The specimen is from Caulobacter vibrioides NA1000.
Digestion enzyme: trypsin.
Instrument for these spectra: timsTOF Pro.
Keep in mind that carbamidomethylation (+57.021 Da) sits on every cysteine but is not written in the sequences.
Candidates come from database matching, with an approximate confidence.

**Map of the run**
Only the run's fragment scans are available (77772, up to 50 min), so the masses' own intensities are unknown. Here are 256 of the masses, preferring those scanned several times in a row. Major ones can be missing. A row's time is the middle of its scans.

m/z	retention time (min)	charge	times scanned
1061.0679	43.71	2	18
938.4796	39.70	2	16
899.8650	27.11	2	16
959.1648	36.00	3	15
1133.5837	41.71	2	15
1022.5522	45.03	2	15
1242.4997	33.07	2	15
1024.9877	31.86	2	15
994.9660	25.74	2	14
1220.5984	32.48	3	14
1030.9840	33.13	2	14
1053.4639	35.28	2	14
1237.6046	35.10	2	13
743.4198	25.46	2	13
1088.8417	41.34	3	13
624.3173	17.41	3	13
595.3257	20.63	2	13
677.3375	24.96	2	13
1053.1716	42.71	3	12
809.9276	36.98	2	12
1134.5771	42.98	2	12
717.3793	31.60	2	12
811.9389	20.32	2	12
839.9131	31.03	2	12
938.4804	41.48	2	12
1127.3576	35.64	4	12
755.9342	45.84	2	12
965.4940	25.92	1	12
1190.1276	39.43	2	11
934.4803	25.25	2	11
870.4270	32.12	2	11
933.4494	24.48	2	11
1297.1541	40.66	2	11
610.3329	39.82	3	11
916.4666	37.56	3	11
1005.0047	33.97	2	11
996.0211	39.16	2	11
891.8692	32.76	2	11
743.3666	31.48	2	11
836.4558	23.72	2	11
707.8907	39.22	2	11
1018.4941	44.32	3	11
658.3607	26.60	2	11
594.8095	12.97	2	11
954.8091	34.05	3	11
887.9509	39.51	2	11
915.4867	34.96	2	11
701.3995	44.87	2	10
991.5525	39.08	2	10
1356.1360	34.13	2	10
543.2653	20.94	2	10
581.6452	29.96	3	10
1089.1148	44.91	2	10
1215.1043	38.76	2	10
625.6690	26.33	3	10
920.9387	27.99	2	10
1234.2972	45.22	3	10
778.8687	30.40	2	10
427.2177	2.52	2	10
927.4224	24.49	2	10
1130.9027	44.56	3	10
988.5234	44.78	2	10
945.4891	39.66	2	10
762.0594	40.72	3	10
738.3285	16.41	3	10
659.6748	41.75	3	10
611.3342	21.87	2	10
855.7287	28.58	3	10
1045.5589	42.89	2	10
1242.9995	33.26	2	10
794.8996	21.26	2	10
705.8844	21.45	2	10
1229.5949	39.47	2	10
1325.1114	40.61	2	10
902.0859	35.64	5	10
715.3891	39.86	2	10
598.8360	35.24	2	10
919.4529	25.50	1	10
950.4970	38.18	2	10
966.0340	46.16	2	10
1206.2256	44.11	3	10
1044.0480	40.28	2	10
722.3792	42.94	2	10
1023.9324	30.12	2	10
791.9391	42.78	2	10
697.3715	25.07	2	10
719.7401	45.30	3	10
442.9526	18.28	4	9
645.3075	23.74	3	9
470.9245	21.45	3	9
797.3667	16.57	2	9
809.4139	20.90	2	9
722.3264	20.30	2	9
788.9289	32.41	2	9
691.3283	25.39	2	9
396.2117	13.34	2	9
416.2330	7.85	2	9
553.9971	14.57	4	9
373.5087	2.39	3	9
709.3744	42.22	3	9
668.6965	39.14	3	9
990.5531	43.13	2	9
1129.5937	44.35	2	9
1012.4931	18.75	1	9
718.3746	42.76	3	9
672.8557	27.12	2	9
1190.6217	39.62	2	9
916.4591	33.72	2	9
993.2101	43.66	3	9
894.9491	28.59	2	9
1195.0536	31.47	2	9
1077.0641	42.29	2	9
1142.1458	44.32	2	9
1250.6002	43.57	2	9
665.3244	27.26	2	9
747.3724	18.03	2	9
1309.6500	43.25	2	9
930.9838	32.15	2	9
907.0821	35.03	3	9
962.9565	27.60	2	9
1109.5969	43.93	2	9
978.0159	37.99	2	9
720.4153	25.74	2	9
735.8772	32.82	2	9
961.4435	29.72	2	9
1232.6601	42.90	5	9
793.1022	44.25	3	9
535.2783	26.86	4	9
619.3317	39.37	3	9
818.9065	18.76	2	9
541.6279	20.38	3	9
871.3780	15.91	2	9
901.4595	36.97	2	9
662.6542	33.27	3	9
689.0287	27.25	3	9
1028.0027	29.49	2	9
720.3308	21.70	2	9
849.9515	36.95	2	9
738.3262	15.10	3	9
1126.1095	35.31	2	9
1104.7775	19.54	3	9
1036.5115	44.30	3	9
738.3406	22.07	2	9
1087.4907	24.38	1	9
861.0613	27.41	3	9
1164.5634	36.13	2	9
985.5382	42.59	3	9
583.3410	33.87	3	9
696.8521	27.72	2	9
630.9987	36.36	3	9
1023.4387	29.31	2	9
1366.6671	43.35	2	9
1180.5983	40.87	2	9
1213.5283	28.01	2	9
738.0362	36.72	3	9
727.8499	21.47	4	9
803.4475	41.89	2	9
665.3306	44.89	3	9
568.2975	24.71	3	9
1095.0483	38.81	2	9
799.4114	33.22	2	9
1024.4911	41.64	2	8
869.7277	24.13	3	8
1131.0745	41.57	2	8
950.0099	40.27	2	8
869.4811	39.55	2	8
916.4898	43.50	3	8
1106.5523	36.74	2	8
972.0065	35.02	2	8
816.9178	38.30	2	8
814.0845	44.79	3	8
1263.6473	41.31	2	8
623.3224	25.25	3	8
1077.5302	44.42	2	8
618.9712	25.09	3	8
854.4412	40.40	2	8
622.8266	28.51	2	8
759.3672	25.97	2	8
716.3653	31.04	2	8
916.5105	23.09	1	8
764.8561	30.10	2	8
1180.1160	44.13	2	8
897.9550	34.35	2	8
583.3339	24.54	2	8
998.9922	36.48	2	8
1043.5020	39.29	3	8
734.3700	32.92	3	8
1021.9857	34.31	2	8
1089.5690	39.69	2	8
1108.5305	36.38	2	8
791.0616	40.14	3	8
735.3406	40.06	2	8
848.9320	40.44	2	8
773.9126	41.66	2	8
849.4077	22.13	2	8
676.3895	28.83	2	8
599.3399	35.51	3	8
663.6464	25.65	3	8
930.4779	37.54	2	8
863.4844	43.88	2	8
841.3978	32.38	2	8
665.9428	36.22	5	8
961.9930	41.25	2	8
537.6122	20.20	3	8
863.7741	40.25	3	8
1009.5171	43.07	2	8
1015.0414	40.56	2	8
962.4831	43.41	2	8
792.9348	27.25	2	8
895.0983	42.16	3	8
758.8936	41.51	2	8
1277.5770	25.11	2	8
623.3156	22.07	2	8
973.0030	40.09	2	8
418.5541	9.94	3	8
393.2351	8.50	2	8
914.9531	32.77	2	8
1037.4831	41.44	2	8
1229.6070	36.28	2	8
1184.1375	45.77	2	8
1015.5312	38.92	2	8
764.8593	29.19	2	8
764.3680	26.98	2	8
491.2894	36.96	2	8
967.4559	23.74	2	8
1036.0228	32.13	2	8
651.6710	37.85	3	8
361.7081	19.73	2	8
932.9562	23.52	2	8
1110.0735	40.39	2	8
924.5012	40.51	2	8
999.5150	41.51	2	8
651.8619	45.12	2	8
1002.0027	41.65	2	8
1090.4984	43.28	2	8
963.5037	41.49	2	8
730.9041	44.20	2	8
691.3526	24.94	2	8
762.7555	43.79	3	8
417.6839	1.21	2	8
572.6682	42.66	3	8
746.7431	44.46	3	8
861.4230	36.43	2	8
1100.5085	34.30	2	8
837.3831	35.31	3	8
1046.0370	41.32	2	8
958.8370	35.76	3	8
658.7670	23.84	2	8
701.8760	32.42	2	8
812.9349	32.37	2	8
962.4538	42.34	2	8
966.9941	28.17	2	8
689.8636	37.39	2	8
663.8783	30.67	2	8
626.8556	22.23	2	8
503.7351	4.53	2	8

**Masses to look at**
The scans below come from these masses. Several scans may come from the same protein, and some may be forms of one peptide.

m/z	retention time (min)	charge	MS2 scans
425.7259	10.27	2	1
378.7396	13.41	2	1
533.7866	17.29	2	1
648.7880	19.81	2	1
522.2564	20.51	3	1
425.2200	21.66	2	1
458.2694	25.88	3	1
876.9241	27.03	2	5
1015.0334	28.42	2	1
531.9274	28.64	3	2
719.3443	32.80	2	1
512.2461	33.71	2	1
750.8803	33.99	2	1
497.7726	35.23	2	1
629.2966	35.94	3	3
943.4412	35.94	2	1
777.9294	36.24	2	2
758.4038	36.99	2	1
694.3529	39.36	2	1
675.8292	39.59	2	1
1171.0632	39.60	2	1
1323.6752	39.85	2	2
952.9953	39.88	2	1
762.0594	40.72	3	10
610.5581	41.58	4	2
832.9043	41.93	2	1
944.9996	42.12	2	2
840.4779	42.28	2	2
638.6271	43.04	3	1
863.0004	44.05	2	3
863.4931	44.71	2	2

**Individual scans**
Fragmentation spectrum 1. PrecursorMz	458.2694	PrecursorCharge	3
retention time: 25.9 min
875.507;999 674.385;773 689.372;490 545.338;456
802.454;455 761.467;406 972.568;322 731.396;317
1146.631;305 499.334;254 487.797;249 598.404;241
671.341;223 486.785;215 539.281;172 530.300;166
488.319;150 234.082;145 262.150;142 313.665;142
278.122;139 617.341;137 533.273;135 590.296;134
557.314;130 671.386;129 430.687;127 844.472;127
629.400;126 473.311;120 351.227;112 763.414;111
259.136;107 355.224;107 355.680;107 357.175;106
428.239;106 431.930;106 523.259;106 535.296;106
Peak assignments: {"875.507": "y7", "761.467": "y6", "972.568": "y8", "1146.631": "y10", "499.334": "y4", "598.404": "y5", "486.785": "y8++", "530.300": "y9++"}
Interpretation: ILSSPNYVRPVK (confident, 99%)
Protein: Cytochrome P450 family protein (CCNA_03092, A0A0H3CCC4)

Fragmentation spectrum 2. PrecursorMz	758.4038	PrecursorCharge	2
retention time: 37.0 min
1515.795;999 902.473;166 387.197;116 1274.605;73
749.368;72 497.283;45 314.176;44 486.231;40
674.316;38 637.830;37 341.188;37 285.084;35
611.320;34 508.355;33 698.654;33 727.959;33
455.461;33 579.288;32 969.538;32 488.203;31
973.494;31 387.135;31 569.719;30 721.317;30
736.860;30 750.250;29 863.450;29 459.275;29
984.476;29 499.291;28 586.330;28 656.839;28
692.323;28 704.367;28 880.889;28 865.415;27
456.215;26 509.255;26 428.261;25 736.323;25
Peak assignments: {"902.473": "y8", "387.197": "y3", "1274.605": "y11", "973.494": "y9", "704.367": "y6", "428.261": "b3"}
Interpretation: KLWDAPTAFVPDR (confident, 99%)
Protein: Cytochrome P450 family protein (CCNA_03092, A0A0H3CCC4)

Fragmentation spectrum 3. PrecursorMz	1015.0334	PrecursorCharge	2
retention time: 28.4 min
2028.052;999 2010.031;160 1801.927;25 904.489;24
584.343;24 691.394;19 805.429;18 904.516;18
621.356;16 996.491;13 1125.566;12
Peak assignments: no assignments
Interpretation: unassigned

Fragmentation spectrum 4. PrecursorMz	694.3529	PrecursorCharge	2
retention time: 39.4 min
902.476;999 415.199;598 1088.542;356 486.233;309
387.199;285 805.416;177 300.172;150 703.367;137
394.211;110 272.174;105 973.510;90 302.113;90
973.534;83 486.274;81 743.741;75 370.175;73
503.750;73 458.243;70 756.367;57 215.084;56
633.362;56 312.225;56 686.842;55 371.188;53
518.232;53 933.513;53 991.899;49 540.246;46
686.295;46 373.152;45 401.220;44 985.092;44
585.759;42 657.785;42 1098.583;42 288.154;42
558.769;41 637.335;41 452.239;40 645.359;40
Against scan 2, this peptide measures about 128.10 Da lighter. Recurring here: scan 2's y3, y8 and y9.
Peak assignments: {"902.476": "y8", "415.199": "b3", "1088.542": "y10", "486.233": "b4", "387.199": "y3", "805.416": "y7", "300.172": "b2", "394.211": "y7-H2O++", "272.174": "a2", "973.510": "y9", "302.113": "internal-WD", "486.274": "y4", "370.175": "y3-NH3", "458.243": "a4", "373.152": "internal-WDA", "1098.583": "b10"}
Interpretation: LWDAPTAFVPDR (confident, 99%)
Protein: Cytochrome P450 family protein (CCNA_03092, A0A0H3CCC4)

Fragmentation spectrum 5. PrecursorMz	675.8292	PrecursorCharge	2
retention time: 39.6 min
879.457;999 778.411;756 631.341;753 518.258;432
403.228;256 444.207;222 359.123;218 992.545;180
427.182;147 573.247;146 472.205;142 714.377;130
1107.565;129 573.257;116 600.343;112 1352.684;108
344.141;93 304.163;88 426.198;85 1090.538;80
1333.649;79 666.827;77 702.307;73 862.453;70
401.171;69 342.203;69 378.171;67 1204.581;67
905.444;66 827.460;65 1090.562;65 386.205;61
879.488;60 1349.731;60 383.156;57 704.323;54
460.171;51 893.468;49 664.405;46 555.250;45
Peak assignments: {"879.457": "y7", "778.411": "y6", "631.341": "y5", "518.258": "y4", "403.228": "y3", "444.207": "a5", "359.123": "b4", "992.545": "y8", "573.247": "b6", "472.205": "b5", "1107.565": "y9", "304.163": "y2", "1090.538": "y9-NH3", "666.827": "prec-H2O++", "702.307": "b7-H2O", "1204.581": "y10-H2O", "386.205": "y3-NH3", "555.250": "b6-H2O"}
Interpretation: GADDLTFLDVER (confident, 99%)
Protein: Cytochrome P450 family protein (CCNA_03092, A0A0H3CCC4)

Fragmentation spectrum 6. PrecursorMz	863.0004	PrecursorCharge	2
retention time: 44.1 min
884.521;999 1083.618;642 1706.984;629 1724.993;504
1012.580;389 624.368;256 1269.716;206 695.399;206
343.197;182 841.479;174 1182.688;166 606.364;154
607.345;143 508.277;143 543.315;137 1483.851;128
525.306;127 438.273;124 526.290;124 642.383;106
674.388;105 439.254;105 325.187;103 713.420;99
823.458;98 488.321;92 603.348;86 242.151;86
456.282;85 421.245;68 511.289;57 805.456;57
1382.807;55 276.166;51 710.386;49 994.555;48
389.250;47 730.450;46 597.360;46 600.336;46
Peak assignments: {"884.521": "y8", "1083.618": "y10", "1724.993": "prec", "1012.580": "y9", "624.368": "b6-H2O", "1269.716": "y12", "343.197": "b3", "841.479": "b8", "1182.688": "y11", "543.315": "b5", "1483.851": "y14", "525.306": "b5-H2O", "438.273": "b4-H2O", "526.290": "b5-NH3", "642.383": "b6", "674.388": "y6", "439.254": "b4-NH3", "325.187": "b3-H2O", "713.420": "b7", "488.321": "y4", "603.348": "y5", "242.151": "b2", "456.282": "b4", "1382.807": "y13", "276.166": "y2", "389.250": "y3"}
Interpretation: QLTLSVAQPIADVITR (confident, 99%)
Protein: ATP synthase gamma chain (atpG, B8H5I1)

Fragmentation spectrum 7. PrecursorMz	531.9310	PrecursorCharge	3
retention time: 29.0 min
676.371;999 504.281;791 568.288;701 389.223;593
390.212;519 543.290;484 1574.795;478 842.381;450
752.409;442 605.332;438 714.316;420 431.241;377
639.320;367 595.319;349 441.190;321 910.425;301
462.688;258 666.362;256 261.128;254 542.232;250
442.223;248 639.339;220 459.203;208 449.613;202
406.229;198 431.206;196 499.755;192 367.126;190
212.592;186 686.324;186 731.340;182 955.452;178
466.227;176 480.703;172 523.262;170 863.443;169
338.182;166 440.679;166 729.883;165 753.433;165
Peak assignments: {"568.288": "y4", "842.381": "b8", "752.409": "y6", "714.316": "b7", "639.320": "y5", "955.452": "b9", "863.443": "y7-NH3"}
Interpretation: RADAQGDQLAYMVR (probable, 90%)
Protein: Cytochrome P450 family protein (CCNA_03092, A0A0H3CCC4)

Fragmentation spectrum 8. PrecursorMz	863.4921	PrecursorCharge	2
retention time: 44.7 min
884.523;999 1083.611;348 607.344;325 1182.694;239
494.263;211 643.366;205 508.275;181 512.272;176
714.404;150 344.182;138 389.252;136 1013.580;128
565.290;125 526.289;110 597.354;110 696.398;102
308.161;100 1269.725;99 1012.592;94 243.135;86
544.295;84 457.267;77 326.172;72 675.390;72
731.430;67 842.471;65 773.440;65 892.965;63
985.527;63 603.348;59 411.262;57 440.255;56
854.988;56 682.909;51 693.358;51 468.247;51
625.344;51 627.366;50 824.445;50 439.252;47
Compared with scan 6, this peptide measures about 0.98 Da heavier. Recurring here: that scan's y3, y5, y8, y9, y10, y11 and y12. Shifted by that mass: scan 6's b2 to 243.135, b3 to 344.182, b4 to 457.267, b5 to 544.295, b6 to 643.366.
Peak assignments: {"884.523": "y8", "1083.611": "y10", "1182.694": "y11", "643.366": "b6", "714.404": "b7", "344.182": "b3", "389.252": "y3", "526.289": "b5-H2O", "696.398": "b7-H2O", "1269.725": "y12", "1012.592": "y9", "243.135": "b2", "544.295": "b5", "457.267": "b4", "326.172": "b3-H2O", "842.471": "b8", "603.348": "y5", "854.988": "prec-NH3++", "682.909": "y13-H2O++", "824.445": "b8-H2O", "439.252": "b4-H2O"}
Interpretation: Q[Deamidated]LTLSVAQPIADVITR (confident, 99%)
Protein: ATP synthase gamma chain (atpG, B8H5I1)

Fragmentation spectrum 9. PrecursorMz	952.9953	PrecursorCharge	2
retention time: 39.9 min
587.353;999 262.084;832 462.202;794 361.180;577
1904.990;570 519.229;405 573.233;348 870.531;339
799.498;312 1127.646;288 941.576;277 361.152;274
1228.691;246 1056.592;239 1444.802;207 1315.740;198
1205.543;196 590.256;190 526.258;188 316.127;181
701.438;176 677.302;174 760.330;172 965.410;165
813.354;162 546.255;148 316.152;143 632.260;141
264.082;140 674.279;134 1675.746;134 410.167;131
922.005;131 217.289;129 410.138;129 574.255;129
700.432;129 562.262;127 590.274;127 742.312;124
Peak assignments: {"587.353": "y5", "262.084": "b2", "462.202": "b4", "361.180": "y3", "519.229": "b5", "573.233": "b6-NH3", "870.531": "y8", "799.498": "y7", "1127.646": "y11", "941.576": "y9", "361.152": "b3", "1228.691": "y12", "1056.592": "y10", "1315.740": "y13", "1205.543": "b13", "590.256": "b6", "526.258": "b6-CH4SO", "677.302": "b7", "760.330": "b8-H2O", "700.432": "y6", "562.262": "a6"}
Interpretation: NM[Oxidation]VTGASTADAAVILIDAR (confident, 99%)
Protein: Multifunctional fusion protein (cysC, A0A0H3C9Q7)

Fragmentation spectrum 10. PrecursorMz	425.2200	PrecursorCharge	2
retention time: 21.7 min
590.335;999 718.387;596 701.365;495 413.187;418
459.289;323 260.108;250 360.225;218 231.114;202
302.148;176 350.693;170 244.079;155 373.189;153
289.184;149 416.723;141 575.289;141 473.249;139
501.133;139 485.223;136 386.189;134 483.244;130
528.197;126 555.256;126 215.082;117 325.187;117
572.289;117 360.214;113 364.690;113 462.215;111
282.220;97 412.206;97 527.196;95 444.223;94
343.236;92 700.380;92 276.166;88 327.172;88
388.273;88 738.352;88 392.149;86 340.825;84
Peak assignments: {"590.335": "y6", "718.387": "y7", "701.365": "y7-NH3", "459.289": "y5", "260.108": "b2", "360.225": "y4", "231.114": "internal-MV", "373.189": "internal-MVAA", "289.184": "y3"}
Interpretation: MQMVAAAK (confident, 99%)
Protein: ATP synthase gamma chain (atpG, B8H5I1)

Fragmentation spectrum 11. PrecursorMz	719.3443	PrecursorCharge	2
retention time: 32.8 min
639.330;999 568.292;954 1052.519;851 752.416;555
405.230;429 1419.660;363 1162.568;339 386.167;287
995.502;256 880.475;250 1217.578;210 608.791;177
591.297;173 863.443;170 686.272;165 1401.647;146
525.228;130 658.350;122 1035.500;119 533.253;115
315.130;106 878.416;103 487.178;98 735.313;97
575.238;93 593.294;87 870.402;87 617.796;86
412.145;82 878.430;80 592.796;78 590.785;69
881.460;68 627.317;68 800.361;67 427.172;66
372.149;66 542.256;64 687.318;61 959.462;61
Relative to scan 7, this peptide measures about 156.10 Da lighter. Shared peaks include that scan's y4, y5 and y6. Shifted by that mass: that scan's b8 to 686.272 (b7 here).
Peak assignments: {"639.330": "y5", "568.292": "y4", "1052.519": "y9", "752.416": "y6", "405.230": "y3", "1162.568": "y10-H2O", "386.167": "b4", "995.502": "y8", "880.475": "y7", "863.443": "y7-NH3", "686.272": "b7", "1035.500": "y9-NH3", "315.130": "internal-DAQ", "870.402": "b9", "617.796": "y11-NH3++", "590.785": "y10++", "372.149": "internal-DAQG"}
Interpretation: ADAQGDQLAYMVR (confident, 99%)
Protein: Cytochrome P450 family protein (CCNA_03092, A0A0H3CCC4)

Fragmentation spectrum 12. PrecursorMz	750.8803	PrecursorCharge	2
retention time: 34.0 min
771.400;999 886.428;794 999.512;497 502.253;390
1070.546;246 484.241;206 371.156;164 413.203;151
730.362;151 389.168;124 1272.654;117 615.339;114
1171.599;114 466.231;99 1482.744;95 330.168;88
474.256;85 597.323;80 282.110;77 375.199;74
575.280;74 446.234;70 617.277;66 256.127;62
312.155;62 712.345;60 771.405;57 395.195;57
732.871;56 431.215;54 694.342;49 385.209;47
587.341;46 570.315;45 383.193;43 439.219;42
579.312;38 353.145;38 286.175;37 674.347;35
Peak assignments: {"771.400": "y7", "886.428": "y8", "999.512": "y9", "502.253": "b5", "1070.546": "y10", "484.241": "b5-H2O", "413.203": "b4-H2O", "730.362": "b7", "389.168": "internal-DTTA", "1272.654": "y12", "615.339": "b6", "1171.599": "y11", "330.168": "b3", "474.256": "a5", "597.323": "b6-H2O", "375.199": "y3", "575.280": "y5", "446.234": "y4", "312.155": "b3-H2O", "712.345": "b7-H2O", "431.215": "b4", "694.342": "y13++", "587.341": "a6", "286.175": "internal-TAI", "674.347": "y6"}
Interpretation: IDTTAIDPVEAAER (confident, 99%)
Protein: Multifunctional fusion protein (cysC, A0A0H3C9Q7)

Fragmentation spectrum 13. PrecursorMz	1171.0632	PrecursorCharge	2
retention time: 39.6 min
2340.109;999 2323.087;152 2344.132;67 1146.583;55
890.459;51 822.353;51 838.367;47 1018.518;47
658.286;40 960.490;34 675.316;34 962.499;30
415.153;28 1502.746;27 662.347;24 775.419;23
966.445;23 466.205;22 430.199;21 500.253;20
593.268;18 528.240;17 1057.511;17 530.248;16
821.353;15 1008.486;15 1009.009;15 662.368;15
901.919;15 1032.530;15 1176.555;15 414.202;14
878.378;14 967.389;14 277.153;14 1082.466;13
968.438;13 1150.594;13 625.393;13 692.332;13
Peak assignments: no assignments
Interpretation: no reliable match
Part of the spectrum fits: LDNANFYGADLQGADLTDASLR [z=2] - b4 414.202, b5 528.240, y6 662.347, b7 838.367, y8 890.459, y10 1018.518, y11 1146.583, y15 1502.746

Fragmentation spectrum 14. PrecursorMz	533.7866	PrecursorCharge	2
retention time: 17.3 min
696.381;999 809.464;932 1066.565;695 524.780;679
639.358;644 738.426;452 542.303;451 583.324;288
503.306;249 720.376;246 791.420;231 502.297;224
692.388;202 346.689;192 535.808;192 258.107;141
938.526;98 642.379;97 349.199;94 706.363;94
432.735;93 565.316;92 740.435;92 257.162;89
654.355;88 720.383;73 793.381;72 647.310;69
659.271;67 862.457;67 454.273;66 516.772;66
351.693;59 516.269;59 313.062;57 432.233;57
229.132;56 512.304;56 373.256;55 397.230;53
Peak assignments: {"696.381": "y6", "809.464": "y7", "1066.565": "prec", "524.780": "prec-H2O++", "639.358": "y5", "502.297": "y4", "258.107": "b2", "257.162": "y2-NH3", "793.381": "b7", "373.256": "y3"}
Interpretation: EQIGHEVVR (confident, 99%)
Protein: LacI-family transcriptional regulator (CCNA_01699, A0A0H3CA26)
Probable second peptide in the scan: RPVETHAAPVGAAAPR [z=3] - y6 542.303, b5 583.324, b6 720.376, y8 738.426, b7 791.420, b8 862.457

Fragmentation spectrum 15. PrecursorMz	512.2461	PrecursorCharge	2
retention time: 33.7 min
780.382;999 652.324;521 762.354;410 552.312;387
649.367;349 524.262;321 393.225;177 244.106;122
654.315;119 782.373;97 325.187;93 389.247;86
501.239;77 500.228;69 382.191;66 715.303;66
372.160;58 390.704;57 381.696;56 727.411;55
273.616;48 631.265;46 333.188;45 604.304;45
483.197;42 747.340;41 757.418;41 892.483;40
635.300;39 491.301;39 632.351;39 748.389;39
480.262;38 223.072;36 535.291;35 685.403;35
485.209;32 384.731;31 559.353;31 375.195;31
Peak assignments: {"780.382": "y6", "652.324": "y5", "524.262": "y4", "393.225": "y3", "244.106": "b2", "500.228": "b4", "372.160": "b3", "631.265": "b5", "483.197": "b4-NH3", "635.300": "y5-NH3"}
Interpretation: GWQQMAFR (confident, 99%)
Protein: DUF2490 domain-containing protein (CCNA_01347, A0A0H3C723)

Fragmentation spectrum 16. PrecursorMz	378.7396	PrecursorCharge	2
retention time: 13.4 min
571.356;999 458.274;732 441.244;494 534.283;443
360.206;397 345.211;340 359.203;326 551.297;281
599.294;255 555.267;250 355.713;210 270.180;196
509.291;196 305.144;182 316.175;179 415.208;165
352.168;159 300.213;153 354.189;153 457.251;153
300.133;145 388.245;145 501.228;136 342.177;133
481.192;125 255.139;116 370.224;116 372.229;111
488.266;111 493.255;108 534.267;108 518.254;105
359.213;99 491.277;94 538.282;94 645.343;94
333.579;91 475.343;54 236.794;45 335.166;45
Peak assignments: {"571.356": "y5", "458.274": "y4", "441.244": "y4-NH3", "359.203": "y3", "342.177": "y3-NH3", "370.224": "prec-NH3++"}
Interpretation: GKIVPSR (probable, 95%)
Protein: Small ribosomal subunit protein bS18 (rpsR, B8GVN5)

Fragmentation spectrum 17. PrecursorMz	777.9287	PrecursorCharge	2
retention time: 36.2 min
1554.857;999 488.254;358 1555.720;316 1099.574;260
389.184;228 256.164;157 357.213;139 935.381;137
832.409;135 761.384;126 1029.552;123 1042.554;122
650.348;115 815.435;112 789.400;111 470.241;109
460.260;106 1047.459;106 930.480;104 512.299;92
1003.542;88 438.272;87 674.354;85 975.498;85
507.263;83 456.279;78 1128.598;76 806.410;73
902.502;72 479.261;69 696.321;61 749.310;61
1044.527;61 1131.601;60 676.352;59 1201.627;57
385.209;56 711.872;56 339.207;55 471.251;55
Peak assignments: {"1554.857": "prec", "1099.574": "y11", "256.164": "b3", "357.213": "internal-GVVT", "832.409": "y8", "761.384": "y7", "1042.554": "y10", "650.348": "y13++", "438.272": "b5-H2O", "674.354": "y6", "456.279": "b5", "385.209": "internal-SPIS"}
Interpretation: VGVVTGPLASPISSDR (probable, 90%)
Protein: LacI-family transcriptional regulator (CCNA_01699, A0A0H3CA26)

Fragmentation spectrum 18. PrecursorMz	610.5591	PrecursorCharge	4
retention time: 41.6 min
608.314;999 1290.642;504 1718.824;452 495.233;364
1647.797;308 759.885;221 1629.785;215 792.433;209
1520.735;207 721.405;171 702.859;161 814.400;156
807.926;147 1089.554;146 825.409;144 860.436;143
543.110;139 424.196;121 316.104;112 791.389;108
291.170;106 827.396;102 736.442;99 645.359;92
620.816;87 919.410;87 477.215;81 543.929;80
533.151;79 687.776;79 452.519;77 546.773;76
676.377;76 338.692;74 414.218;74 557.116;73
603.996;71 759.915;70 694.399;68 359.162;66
Peak assignments: {"608.314": "b6", "1290.642": "y10", "1718.824": "y14", "495.233": "b5", "1647.797": "y13", "759.885": "y12++", "1629.785": "y13-H2O", "792.433": "b8", "721.405": "b7", "814.400": "y6", "424.196": "b4", "477.215": "b5-H2O", "414.218": "internal-YLH"}
Interpretation: AHQSALIAEDIEAYLHQHQHK (probable, 90%)
Protein: Multifunctional fusion protein (cysC, A0A0H3C9Q7)

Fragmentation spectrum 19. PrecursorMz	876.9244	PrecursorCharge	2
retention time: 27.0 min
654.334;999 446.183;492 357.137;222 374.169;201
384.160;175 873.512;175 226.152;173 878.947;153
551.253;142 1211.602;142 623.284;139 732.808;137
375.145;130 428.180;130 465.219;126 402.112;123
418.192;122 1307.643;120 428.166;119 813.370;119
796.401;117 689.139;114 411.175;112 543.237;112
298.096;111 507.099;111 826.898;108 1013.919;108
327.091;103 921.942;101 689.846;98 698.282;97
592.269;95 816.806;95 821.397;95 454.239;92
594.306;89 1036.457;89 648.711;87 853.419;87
Peak assignments: {"654.334": "y12++", "446.183": "b5", "357.137": "b4-H2O", "375.145": "b4", "428.180": "b5-H2O", "418.192": "a5", "1307.643": "y12", "543.237": "b6", "689.846": "y13++"}
Interpretation: SDTAAPPSEPALENPTR (possible, 60%)
Protein: Antiporter protein (CCNA_00408, A0A0H3C6S0), if the peptide is right

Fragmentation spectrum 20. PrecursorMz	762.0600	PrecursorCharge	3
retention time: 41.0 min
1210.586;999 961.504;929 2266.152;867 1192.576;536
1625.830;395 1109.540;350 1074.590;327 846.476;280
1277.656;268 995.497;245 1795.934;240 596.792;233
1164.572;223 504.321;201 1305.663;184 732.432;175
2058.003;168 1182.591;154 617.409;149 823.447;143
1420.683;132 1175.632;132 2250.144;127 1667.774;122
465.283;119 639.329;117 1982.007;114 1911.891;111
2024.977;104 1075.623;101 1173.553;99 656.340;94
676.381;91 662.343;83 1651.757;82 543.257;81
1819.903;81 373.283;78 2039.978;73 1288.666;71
Peak assignments: {"961.504": "y8", "1192.576": "b11-NH3", "1074.590": "y9", "846.476": "y7", "596.792": "b11-NH3++", "504.321": "y4", "1305.663": "b12-NH3", "732.432": "y6", "617.409": "y5", "823.447": "b7", "1420.683": "b13-NH3", "1175.632": "y10", "465.283": "b4", "676.381": "b6", "373.283": "y3", "2039.978": "y18-NH3"}
Interpretation: IITHPNFNGNTLDNDIMLIK with an M+1 precursor (probable, 90%)
Protein: Trypsin (P00761, Sus scrofa), a common contaminant
Probable second peptide in the scan: DLAWGIPVAQDGVPRPGFEEK [z=3] - b5 543.257, b6 656.340, y15 1625.830, y17 1795.934, y18 1982.007

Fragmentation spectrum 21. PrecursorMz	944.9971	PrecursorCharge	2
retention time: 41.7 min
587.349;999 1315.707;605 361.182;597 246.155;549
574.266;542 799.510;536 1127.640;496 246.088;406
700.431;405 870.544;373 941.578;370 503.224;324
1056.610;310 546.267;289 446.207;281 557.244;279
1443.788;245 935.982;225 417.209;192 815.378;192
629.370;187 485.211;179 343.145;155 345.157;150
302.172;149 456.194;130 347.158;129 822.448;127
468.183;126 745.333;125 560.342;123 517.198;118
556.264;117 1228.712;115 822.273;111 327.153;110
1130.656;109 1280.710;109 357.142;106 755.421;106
Relative to scan 9, this peptide measures about 16.00 Da lighter. Recurring here: that scan's y5, y6, y7, y8, y9, y10, y11 and y12. Moved by the same mass: scan 9's b2 to 246.088, b3 to 345.157, b4 to 446.207, b5 to 503.224, b6 to 574.266.
Peak assignments: {"587.349": "y5", "1315.707": "y13", "361.182": "y3", "246.155": "y2", "574.266": "b6", "799.510": "y7", "1127.640": "y11", "246.088": "b2", "700.431": "y6", "870.544": "y8", "941.578": "y9", "503.224": "b5", "1056.610": "y10", "546.267": "a6", "446.207": "b4", "557.244": "b6-NH3", "1443.788": "y15", "935.982": "prec-H2O++", "815.378": "b9-H2O", "485.211": "b5-H2O", "345.157": "b3", "822.448": "y17++", "745.333": "b8-NH3", "556.264": "b6-H2O", "1228.712": "y12", "327.153": "b3-H2O"}
Interpretation: NMVTGASTADAAVILIDAR (confident, 99%)
Protein: Multifunctional fusion protein (cysC, A0A0H3C9Q7)

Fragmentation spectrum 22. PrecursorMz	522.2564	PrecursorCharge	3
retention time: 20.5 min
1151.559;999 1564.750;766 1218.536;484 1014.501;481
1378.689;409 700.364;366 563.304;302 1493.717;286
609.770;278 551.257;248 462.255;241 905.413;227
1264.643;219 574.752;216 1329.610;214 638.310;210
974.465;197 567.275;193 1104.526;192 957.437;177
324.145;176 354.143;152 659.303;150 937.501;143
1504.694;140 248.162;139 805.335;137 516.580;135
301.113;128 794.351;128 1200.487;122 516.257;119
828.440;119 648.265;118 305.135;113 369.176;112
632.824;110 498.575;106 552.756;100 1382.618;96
Peak assignments: {"1151.559": "y9", "1564.750": "prec", "1218.536": "b10", "1014.501": "y8", "1378.689": "y11", "700.364": "y6", "563.304": "y5", "1493.717": "y12", "609.770": "b10++", "551.257": "b5", "462.255": "y4", "1264.643": "y10", "567.275": "y9-H2O++", "324.145": "internal-HW", "354.143": "internal-HTD", "659.303": "b11++", "248.162": "y2", "516.580": "prec-NH3+++", "301.113": "b3", "516.257": "prec-H2O+++", "369.176": "b6++", "632.824": "y10++", "498.575": "y12+++"}
Interpretation: ADNIHWQHTDVTK (confident, 99%)
Protein: Multifunctional fusion protein (cysC, A0A0H3C9Q7)

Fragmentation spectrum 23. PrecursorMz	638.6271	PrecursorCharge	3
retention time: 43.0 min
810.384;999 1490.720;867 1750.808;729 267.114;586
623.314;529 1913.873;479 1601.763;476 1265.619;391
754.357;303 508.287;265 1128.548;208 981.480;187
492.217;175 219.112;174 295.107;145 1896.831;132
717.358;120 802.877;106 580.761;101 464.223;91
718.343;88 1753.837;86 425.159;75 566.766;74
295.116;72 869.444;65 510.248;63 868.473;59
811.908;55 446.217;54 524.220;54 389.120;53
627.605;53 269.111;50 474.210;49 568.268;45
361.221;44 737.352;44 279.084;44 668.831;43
Peak assignments: {"810.384": "y14++", "1490.720": "y13", "1750.808": "y15", "267.114": "a2", "623.314": "y5", "1913.873": "prec", "1601.763": "y14-H2O", "1265.619": "y10", "754.357": "y6", "508.287": "y4", "1128.548": "y9", "981.480": "y8", "295.107": "b2", "717.358": "y12++", "580.761": "b10++", "524.220": "b9++", "361.221": "y3", "737.352": "y13-NH3++", "668.831": "y11++"}
Interpretation: YMEGPAHFNLMDFVSR (confident, 99%)
Protein: Cytochrome P450 family protein (CCNA_03092, A0A0H3CCC4)

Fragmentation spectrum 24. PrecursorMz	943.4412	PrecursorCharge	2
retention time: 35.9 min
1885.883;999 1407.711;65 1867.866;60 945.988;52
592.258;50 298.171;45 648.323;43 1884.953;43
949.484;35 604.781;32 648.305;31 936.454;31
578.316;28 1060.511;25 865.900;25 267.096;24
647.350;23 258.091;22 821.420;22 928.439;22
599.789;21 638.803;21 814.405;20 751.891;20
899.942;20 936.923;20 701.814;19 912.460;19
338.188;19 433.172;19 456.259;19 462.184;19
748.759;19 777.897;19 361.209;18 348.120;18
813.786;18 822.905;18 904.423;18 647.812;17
Peak assignments: {"1885.883": "prec", "1407.711": "y13", "592.258": "b5", "1060.511": "y10", "821.420": "y15++", "638.803": "y12-H2O++", "777.897": "y14++", "647.812": "y12++"}
Interpretation: EDSFLPHGLASEPMAER (probable, 90%)
Protein: DNA polymerase III, chi subunit (CCNA_01764, A0A0H3C8Z4)

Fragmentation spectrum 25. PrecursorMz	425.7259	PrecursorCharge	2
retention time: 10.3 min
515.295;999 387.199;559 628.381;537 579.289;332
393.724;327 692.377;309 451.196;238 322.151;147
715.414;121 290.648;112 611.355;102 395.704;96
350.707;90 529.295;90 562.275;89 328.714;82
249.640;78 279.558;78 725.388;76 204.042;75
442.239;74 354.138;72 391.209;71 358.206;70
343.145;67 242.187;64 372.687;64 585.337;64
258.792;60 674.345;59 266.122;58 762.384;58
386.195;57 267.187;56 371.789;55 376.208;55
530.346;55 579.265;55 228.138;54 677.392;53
Peak assignments: {"515.295": "y4-CH4SO", "387.199": "y3-CH4SO", "579.289": "y4", "393.724": "prec-CH4SO++", "692.377": "y5", "451.196": "y3", "322.151": "y2", "529.295": "b5", "762.384": "y6-NH3"}
Interpretation: ASLKEM[Oxidation]R (confident, 99%)
Protein: ATP synthase gamma chain (atpG, B8H5I1)

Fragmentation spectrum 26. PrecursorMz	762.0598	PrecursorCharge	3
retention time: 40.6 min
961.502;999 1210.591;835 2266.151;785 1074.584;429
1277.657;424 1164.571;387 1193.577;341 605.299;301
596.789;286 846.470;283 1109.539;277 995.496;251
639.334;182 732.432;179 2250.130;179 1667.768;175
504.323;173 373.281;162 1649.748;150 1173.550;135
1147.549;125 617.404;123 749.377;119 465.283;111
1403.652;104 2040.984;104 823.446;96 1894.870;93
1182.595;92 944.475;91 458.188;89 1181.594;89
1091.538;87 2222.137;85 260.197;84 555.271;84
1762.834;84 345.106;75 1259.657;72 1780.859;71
Peak assignments: {"961.502": "y8", "1074.584": "y9", "605.299": "b11++", "596.789": "b11-NH3++", "846.470": "y7", "732.432": "y6", "504.323": "y4", "373.281": "y3", "1649.748": "b15-NH3", "617.404": "y5", "465.283": "b4", "823.446": "b7", "944.475": "y8-NH3", "458.188": "internal-LDND", "1091.538": "b10-NH3", "260.197": "y2", "1762.834": "b16-NH3", "345.106": "internal-DND"}
Interpretation: IITHPNFNGNTLDNDIMLIK with an M+1 precursor (probable, 90%)
Protein: Trypsin (P00761, Sus scrofa), a common contaminant

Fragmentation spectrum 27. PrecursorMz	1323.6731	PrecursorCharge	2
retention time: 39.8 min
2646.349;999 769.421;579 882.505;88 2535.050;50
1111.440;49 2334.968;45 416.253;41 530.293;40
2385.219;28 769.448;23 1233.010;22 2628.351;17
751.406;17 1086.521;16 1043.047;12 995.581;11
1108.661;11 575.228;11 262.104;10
Peak assignments: no assignments
Interpretation: unknown

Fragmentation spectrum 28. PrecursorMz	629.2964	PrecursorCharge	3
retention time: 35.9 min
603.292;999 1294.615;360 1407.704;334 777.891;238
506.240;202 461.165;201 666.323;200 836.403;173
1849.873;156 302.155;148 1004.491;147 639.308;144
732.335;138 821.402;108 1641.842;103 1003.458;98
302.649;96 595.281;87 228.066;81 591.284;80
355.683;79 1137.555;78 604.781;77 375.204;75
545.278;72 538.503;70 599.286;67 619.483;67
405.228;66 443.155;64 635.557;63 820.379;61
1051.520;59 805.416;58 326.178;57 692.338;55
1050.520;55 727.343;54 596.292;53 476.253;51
Same neutral mass as scan 24, at another charge and at about the same time. Shared peaks include that scan's y13, y14++ and y15++.
Peak assignments: {"603.292": "y5", "1294.615": "y12", "1407.704": "y13", "777.891": "y14++", "506.240": "y4", "461.165": "b4-H2O", "302.155": "y5++", "639.308": "y12-NH3++", "732.335": "y6", "821.402": "y15++", "375.204": "y3", "599.286": "y11++"}
Interpretation: EDSFLPHGLASEPMAER (confident, 99%)
Protein: DNA polymerase III, chi subunit (CCNA_01764, A0A0H3C8Z4)

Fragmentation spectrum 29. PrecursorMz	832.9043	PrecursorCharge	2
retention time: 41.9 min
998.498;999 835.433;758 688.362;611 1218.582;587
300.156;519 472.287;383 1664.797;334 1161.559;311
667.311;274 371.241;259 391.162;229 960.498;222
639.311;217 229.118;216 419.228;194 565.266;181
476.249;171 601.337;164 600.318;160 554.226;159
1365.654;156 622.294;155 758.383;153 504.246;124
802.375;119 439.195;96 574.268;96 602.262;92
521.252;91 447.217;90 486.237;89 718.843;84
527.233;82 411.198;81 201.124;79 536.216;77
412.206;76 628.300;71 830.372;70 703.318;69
Peak assignments: {"998.498": "y8", "835.433": "y7", "688.362": "y6", "1218.582": "y10", "300.156": "b3", "472.287": "y4", "1664.797": "prec", "1161.559": "y9", "667.311": "b6", "371.241": "y3", "391.162": "internal-DAFG", "639.311": "a6", "229.118": "b2", "476.249": "a5", "601.337": "y5", "1365.654": "y11", "504.246": "b5", "802.375": "a7", "439.195": "internal-AFGY", "486.237": "b5-H2O", "718.843": "y12++", "201.124": "a2", "830.372": "b7"}
Interpretation: LDAFGYYFSETPVR (confident, 99%)
Protein: Lipoprotein (CCNA_01657, A0A0H3C8L9)

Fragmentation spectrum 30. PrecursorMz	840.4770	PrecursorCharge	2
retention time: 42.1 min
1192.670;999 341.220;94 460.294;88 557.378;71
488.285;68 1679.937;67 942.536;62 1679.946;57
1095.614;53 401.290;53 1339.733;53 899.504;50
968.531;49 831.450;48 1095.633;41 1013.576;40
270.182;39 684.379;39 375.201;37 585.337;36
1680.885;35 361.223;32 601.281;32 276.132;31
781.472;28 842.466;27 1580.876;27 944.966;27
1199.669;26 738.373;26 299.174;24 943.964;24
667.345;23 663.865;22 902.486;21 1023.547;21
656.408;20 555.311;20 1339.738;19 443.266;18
Peak assignments: {"1192.670": "y12", "341.220": "b4", "460.294": "a5", "488.285": "b5", "1679.946": "prec", "1095.614": "y11", "899.504": "y9", "270.182": "b3", "585.337": "b6", "276.132": "internal-GAF", "781.472": "b8", "842.466": "y8", "1580.876": "y16", "656.408": "y6", "1339.738": "y13"}
Interpretation: VLGAFPPVGGEPLSIAR (confident, 99%)
Protein: Nucleoside permease nupC (CCNA_02171, A0A0H3C8D8)

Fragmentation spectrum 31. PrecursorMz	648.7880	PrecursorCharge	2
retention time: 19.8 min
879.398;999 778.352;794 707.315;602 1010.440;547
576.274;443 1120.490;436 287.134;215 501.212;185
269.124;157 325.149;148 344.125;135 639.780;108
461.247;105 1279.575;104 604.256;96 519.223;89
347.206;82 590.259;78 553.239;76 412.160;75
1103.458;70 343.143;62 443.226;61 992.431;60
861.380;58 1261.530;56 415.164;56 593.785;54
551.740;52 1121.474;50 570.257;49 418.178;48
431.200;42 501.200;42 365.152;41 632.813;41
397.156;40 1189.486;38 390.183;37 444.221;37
Peak assignments: {"879.398": "y8", "778.352": "y7", "707.315": "y6", "1010.440": "y9", "576.274": "y5", "1120.490": "y10-H2O", "287.134": "b3", "501.212": "b5-H2O", "269.124": "b3-H2O", "639.780": "prec-H2O++", "461.247": "y4", "604.256": "y11-H2O++", "519.223": "b5", "347.206": "y3", "590.259": "b6", "992.431": "y9-H2O", "861.380": "y8-H2O", "1121.474": "y10-NH3", "418.178": "b4", "431.200": "y8-H2O++", "390.183": "a4", "444.221": "y4-NH3"}
Interpretation: ASQMTAMDNATR (confident, 99%)
Protein: ATP synthase gamma chain (atpG, B8H5I1)

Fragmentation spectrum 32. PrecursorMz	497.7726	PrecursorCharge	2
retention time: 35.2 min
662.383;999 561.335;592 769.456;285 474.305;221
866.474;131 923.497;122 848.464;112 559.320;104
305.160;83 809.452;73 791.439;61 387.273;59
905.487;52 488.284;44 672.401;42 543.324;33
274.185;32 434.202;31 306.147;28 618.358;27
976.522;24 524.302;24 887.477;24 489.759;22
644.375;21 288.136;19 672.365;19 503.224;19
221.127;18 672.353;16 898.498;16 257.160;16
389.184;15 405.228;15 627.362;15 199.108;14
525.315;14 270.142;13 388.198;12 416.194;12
Peak assignments: {"662.383": "y6", "561.335": "y5", "474.305": "y4", "866.474": "y8", "923.497": "y9", "848.464": "y8-H2O", "809.452": "y7", "791.439": "y7-H2O", "387.273": "y3", "905.487": "y9-H2O", "543.324": "y5-H2O", "274.185": "y2", "434.202": "b5", "306.147": "internal-GFT", "644.375": "y6-H2O", "288.136": "internal-GFT-H2O", "503.224": "b6-H2O", "257.160": "y2-NH3", "405.228": "y7++", "416.194": "b5-H2O"}
Interpretation: AGGFTSSIVR (confident, 99%)
Protein: ATP synthase gamma chain (atpG, B8H5I1)

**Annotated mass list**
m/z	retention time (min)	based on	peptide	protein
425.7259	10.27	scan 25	ASLKEM[Oxidation]R	atpG
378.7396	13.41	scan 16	GKIVPSR	rpsR
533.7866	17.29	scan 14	EQIGHEVVR	LacI-family transcriptional regulator (A0A0H3CA26)
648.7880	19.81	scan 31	ASQMTAMDNATR	atpG
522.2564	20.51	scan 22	ADNIHWQHTDVTK	cysC
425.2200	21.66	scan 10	MQMVAAAK	atpG
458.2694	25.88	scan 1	ILSSPNYVRPVK	Cytochrome P450 family protein (A0A0H3CCC4)
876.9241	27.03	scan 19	SDTAAPPSEPALENPTR (uncertain)	Antiporter protein (A0A0H3C6S0), if the peptide is right
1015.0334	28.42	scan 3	unlabelled	-
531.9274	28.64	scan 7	RADAQGDQLAYMVR	Cytochrome P450 family protein (A0A0H3CCC4)
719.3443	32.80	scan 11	ADAQGDQLAYMVR	Cytochrome P450 family protein (A0A0H3CCC4)
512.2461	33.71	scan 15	GWQQMAFR	DUF2490 domain-containing protein (A0A0H3C723)
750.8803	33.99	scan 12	IDTTAIDPVEAAER	cysC
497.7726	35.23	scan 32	AGGFTSSIVR	atpG
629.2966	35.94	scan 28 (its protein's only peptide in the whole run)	EDSFLPHGLASEPMAER	DNA polymerase III, chi subunit (A0A0H3C8Z4) (rests on one peptide)
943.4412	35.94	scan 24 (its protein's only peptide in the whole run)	EDSFLPHGLASEPMAER	DNA polymerase III, chi subunit (A0A0H3C8Z4) (rests on one peptide)
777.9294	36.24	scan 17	VGVVTGPLASPISSDR	LacI-family transcriptional regulator (A0A0H3CA26)
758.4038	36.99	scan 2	KLWDAPTAFVPDR	Cytochrome P450 family protein (A0A0H3CCC4)
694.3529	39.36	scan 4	LWDAPTAFVPDR	Cytochrome P450 family protein (A0A0H3CCC4)
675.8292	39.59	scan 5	GADDLTFLDVER	Cytochrome P450 family protein (A0A0H3CCC4)
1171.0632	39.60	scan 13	unlabelled	-
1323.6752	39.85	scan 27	unlabelled	-
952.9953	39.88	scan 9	NM[Oxidation]VTGASTADAAVILIDAR	cysC
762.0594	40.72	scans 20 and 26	IITHPNFNGNTLDNDIMLIK with an M+1 precursor	Trypsin (P00761) of Sus scrofa, a contaminant
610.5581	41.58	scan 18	AHQSALIAEDIEAYLHQHQHK	cysC
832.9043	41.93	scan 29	LDAFGYYFSETPVR	Lipoprotein (A0A0H3C8L9)
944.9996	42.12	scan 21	NMVTGASTADAAVILIDAR	cysC
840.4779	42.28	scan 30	VLGAFPPVGGEPLSIAR	Nucleoside permease nupC (A0A0H3C8D8)
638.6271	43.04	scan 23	YMEGPAHFNLMDFVSR	Cytochrome P450 family protein (A0A0H3CCC4)
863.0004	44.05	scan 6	QLTLSVAQPIADVITR	atpG
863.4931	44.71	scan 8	Q[Deamidated]LTLSVAQPIADVITR	atpG

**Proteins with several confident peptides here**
- Scans 1, 2, 4, 5, 7, 11 and 23: 7 peptides of Cytochrome P450 family protein (CCNA_03092, A0A0H3CCC4). These scans cover residues 75-86, 169-182, 184-211 and 370-382 of its 458 residues.
- Scans 6, 8, 10, 25, 31 and 32: 5 peptides of ATP synthase gamma chain (atpG, B8H5I1). These scans cover residues 2-8, 24-31, 90-99, 147-162 and 245-256 of its 291 residues.
- Scans 9, 12, 18, 21 and 22: 4 peptides of Multifunctional fusion protein (cysC, A0A0H3C9Q7). These scans cover residues 2-22, 120-138, 437-449 and 608-621 of its 635 residues.
- Scans 14 and 17: 2 peptides of LacI-family transcriptional regulator (CCNA_01699, A0A0H3CA26). These scans cover residues 181-196 and 294-302 of its 335 residues.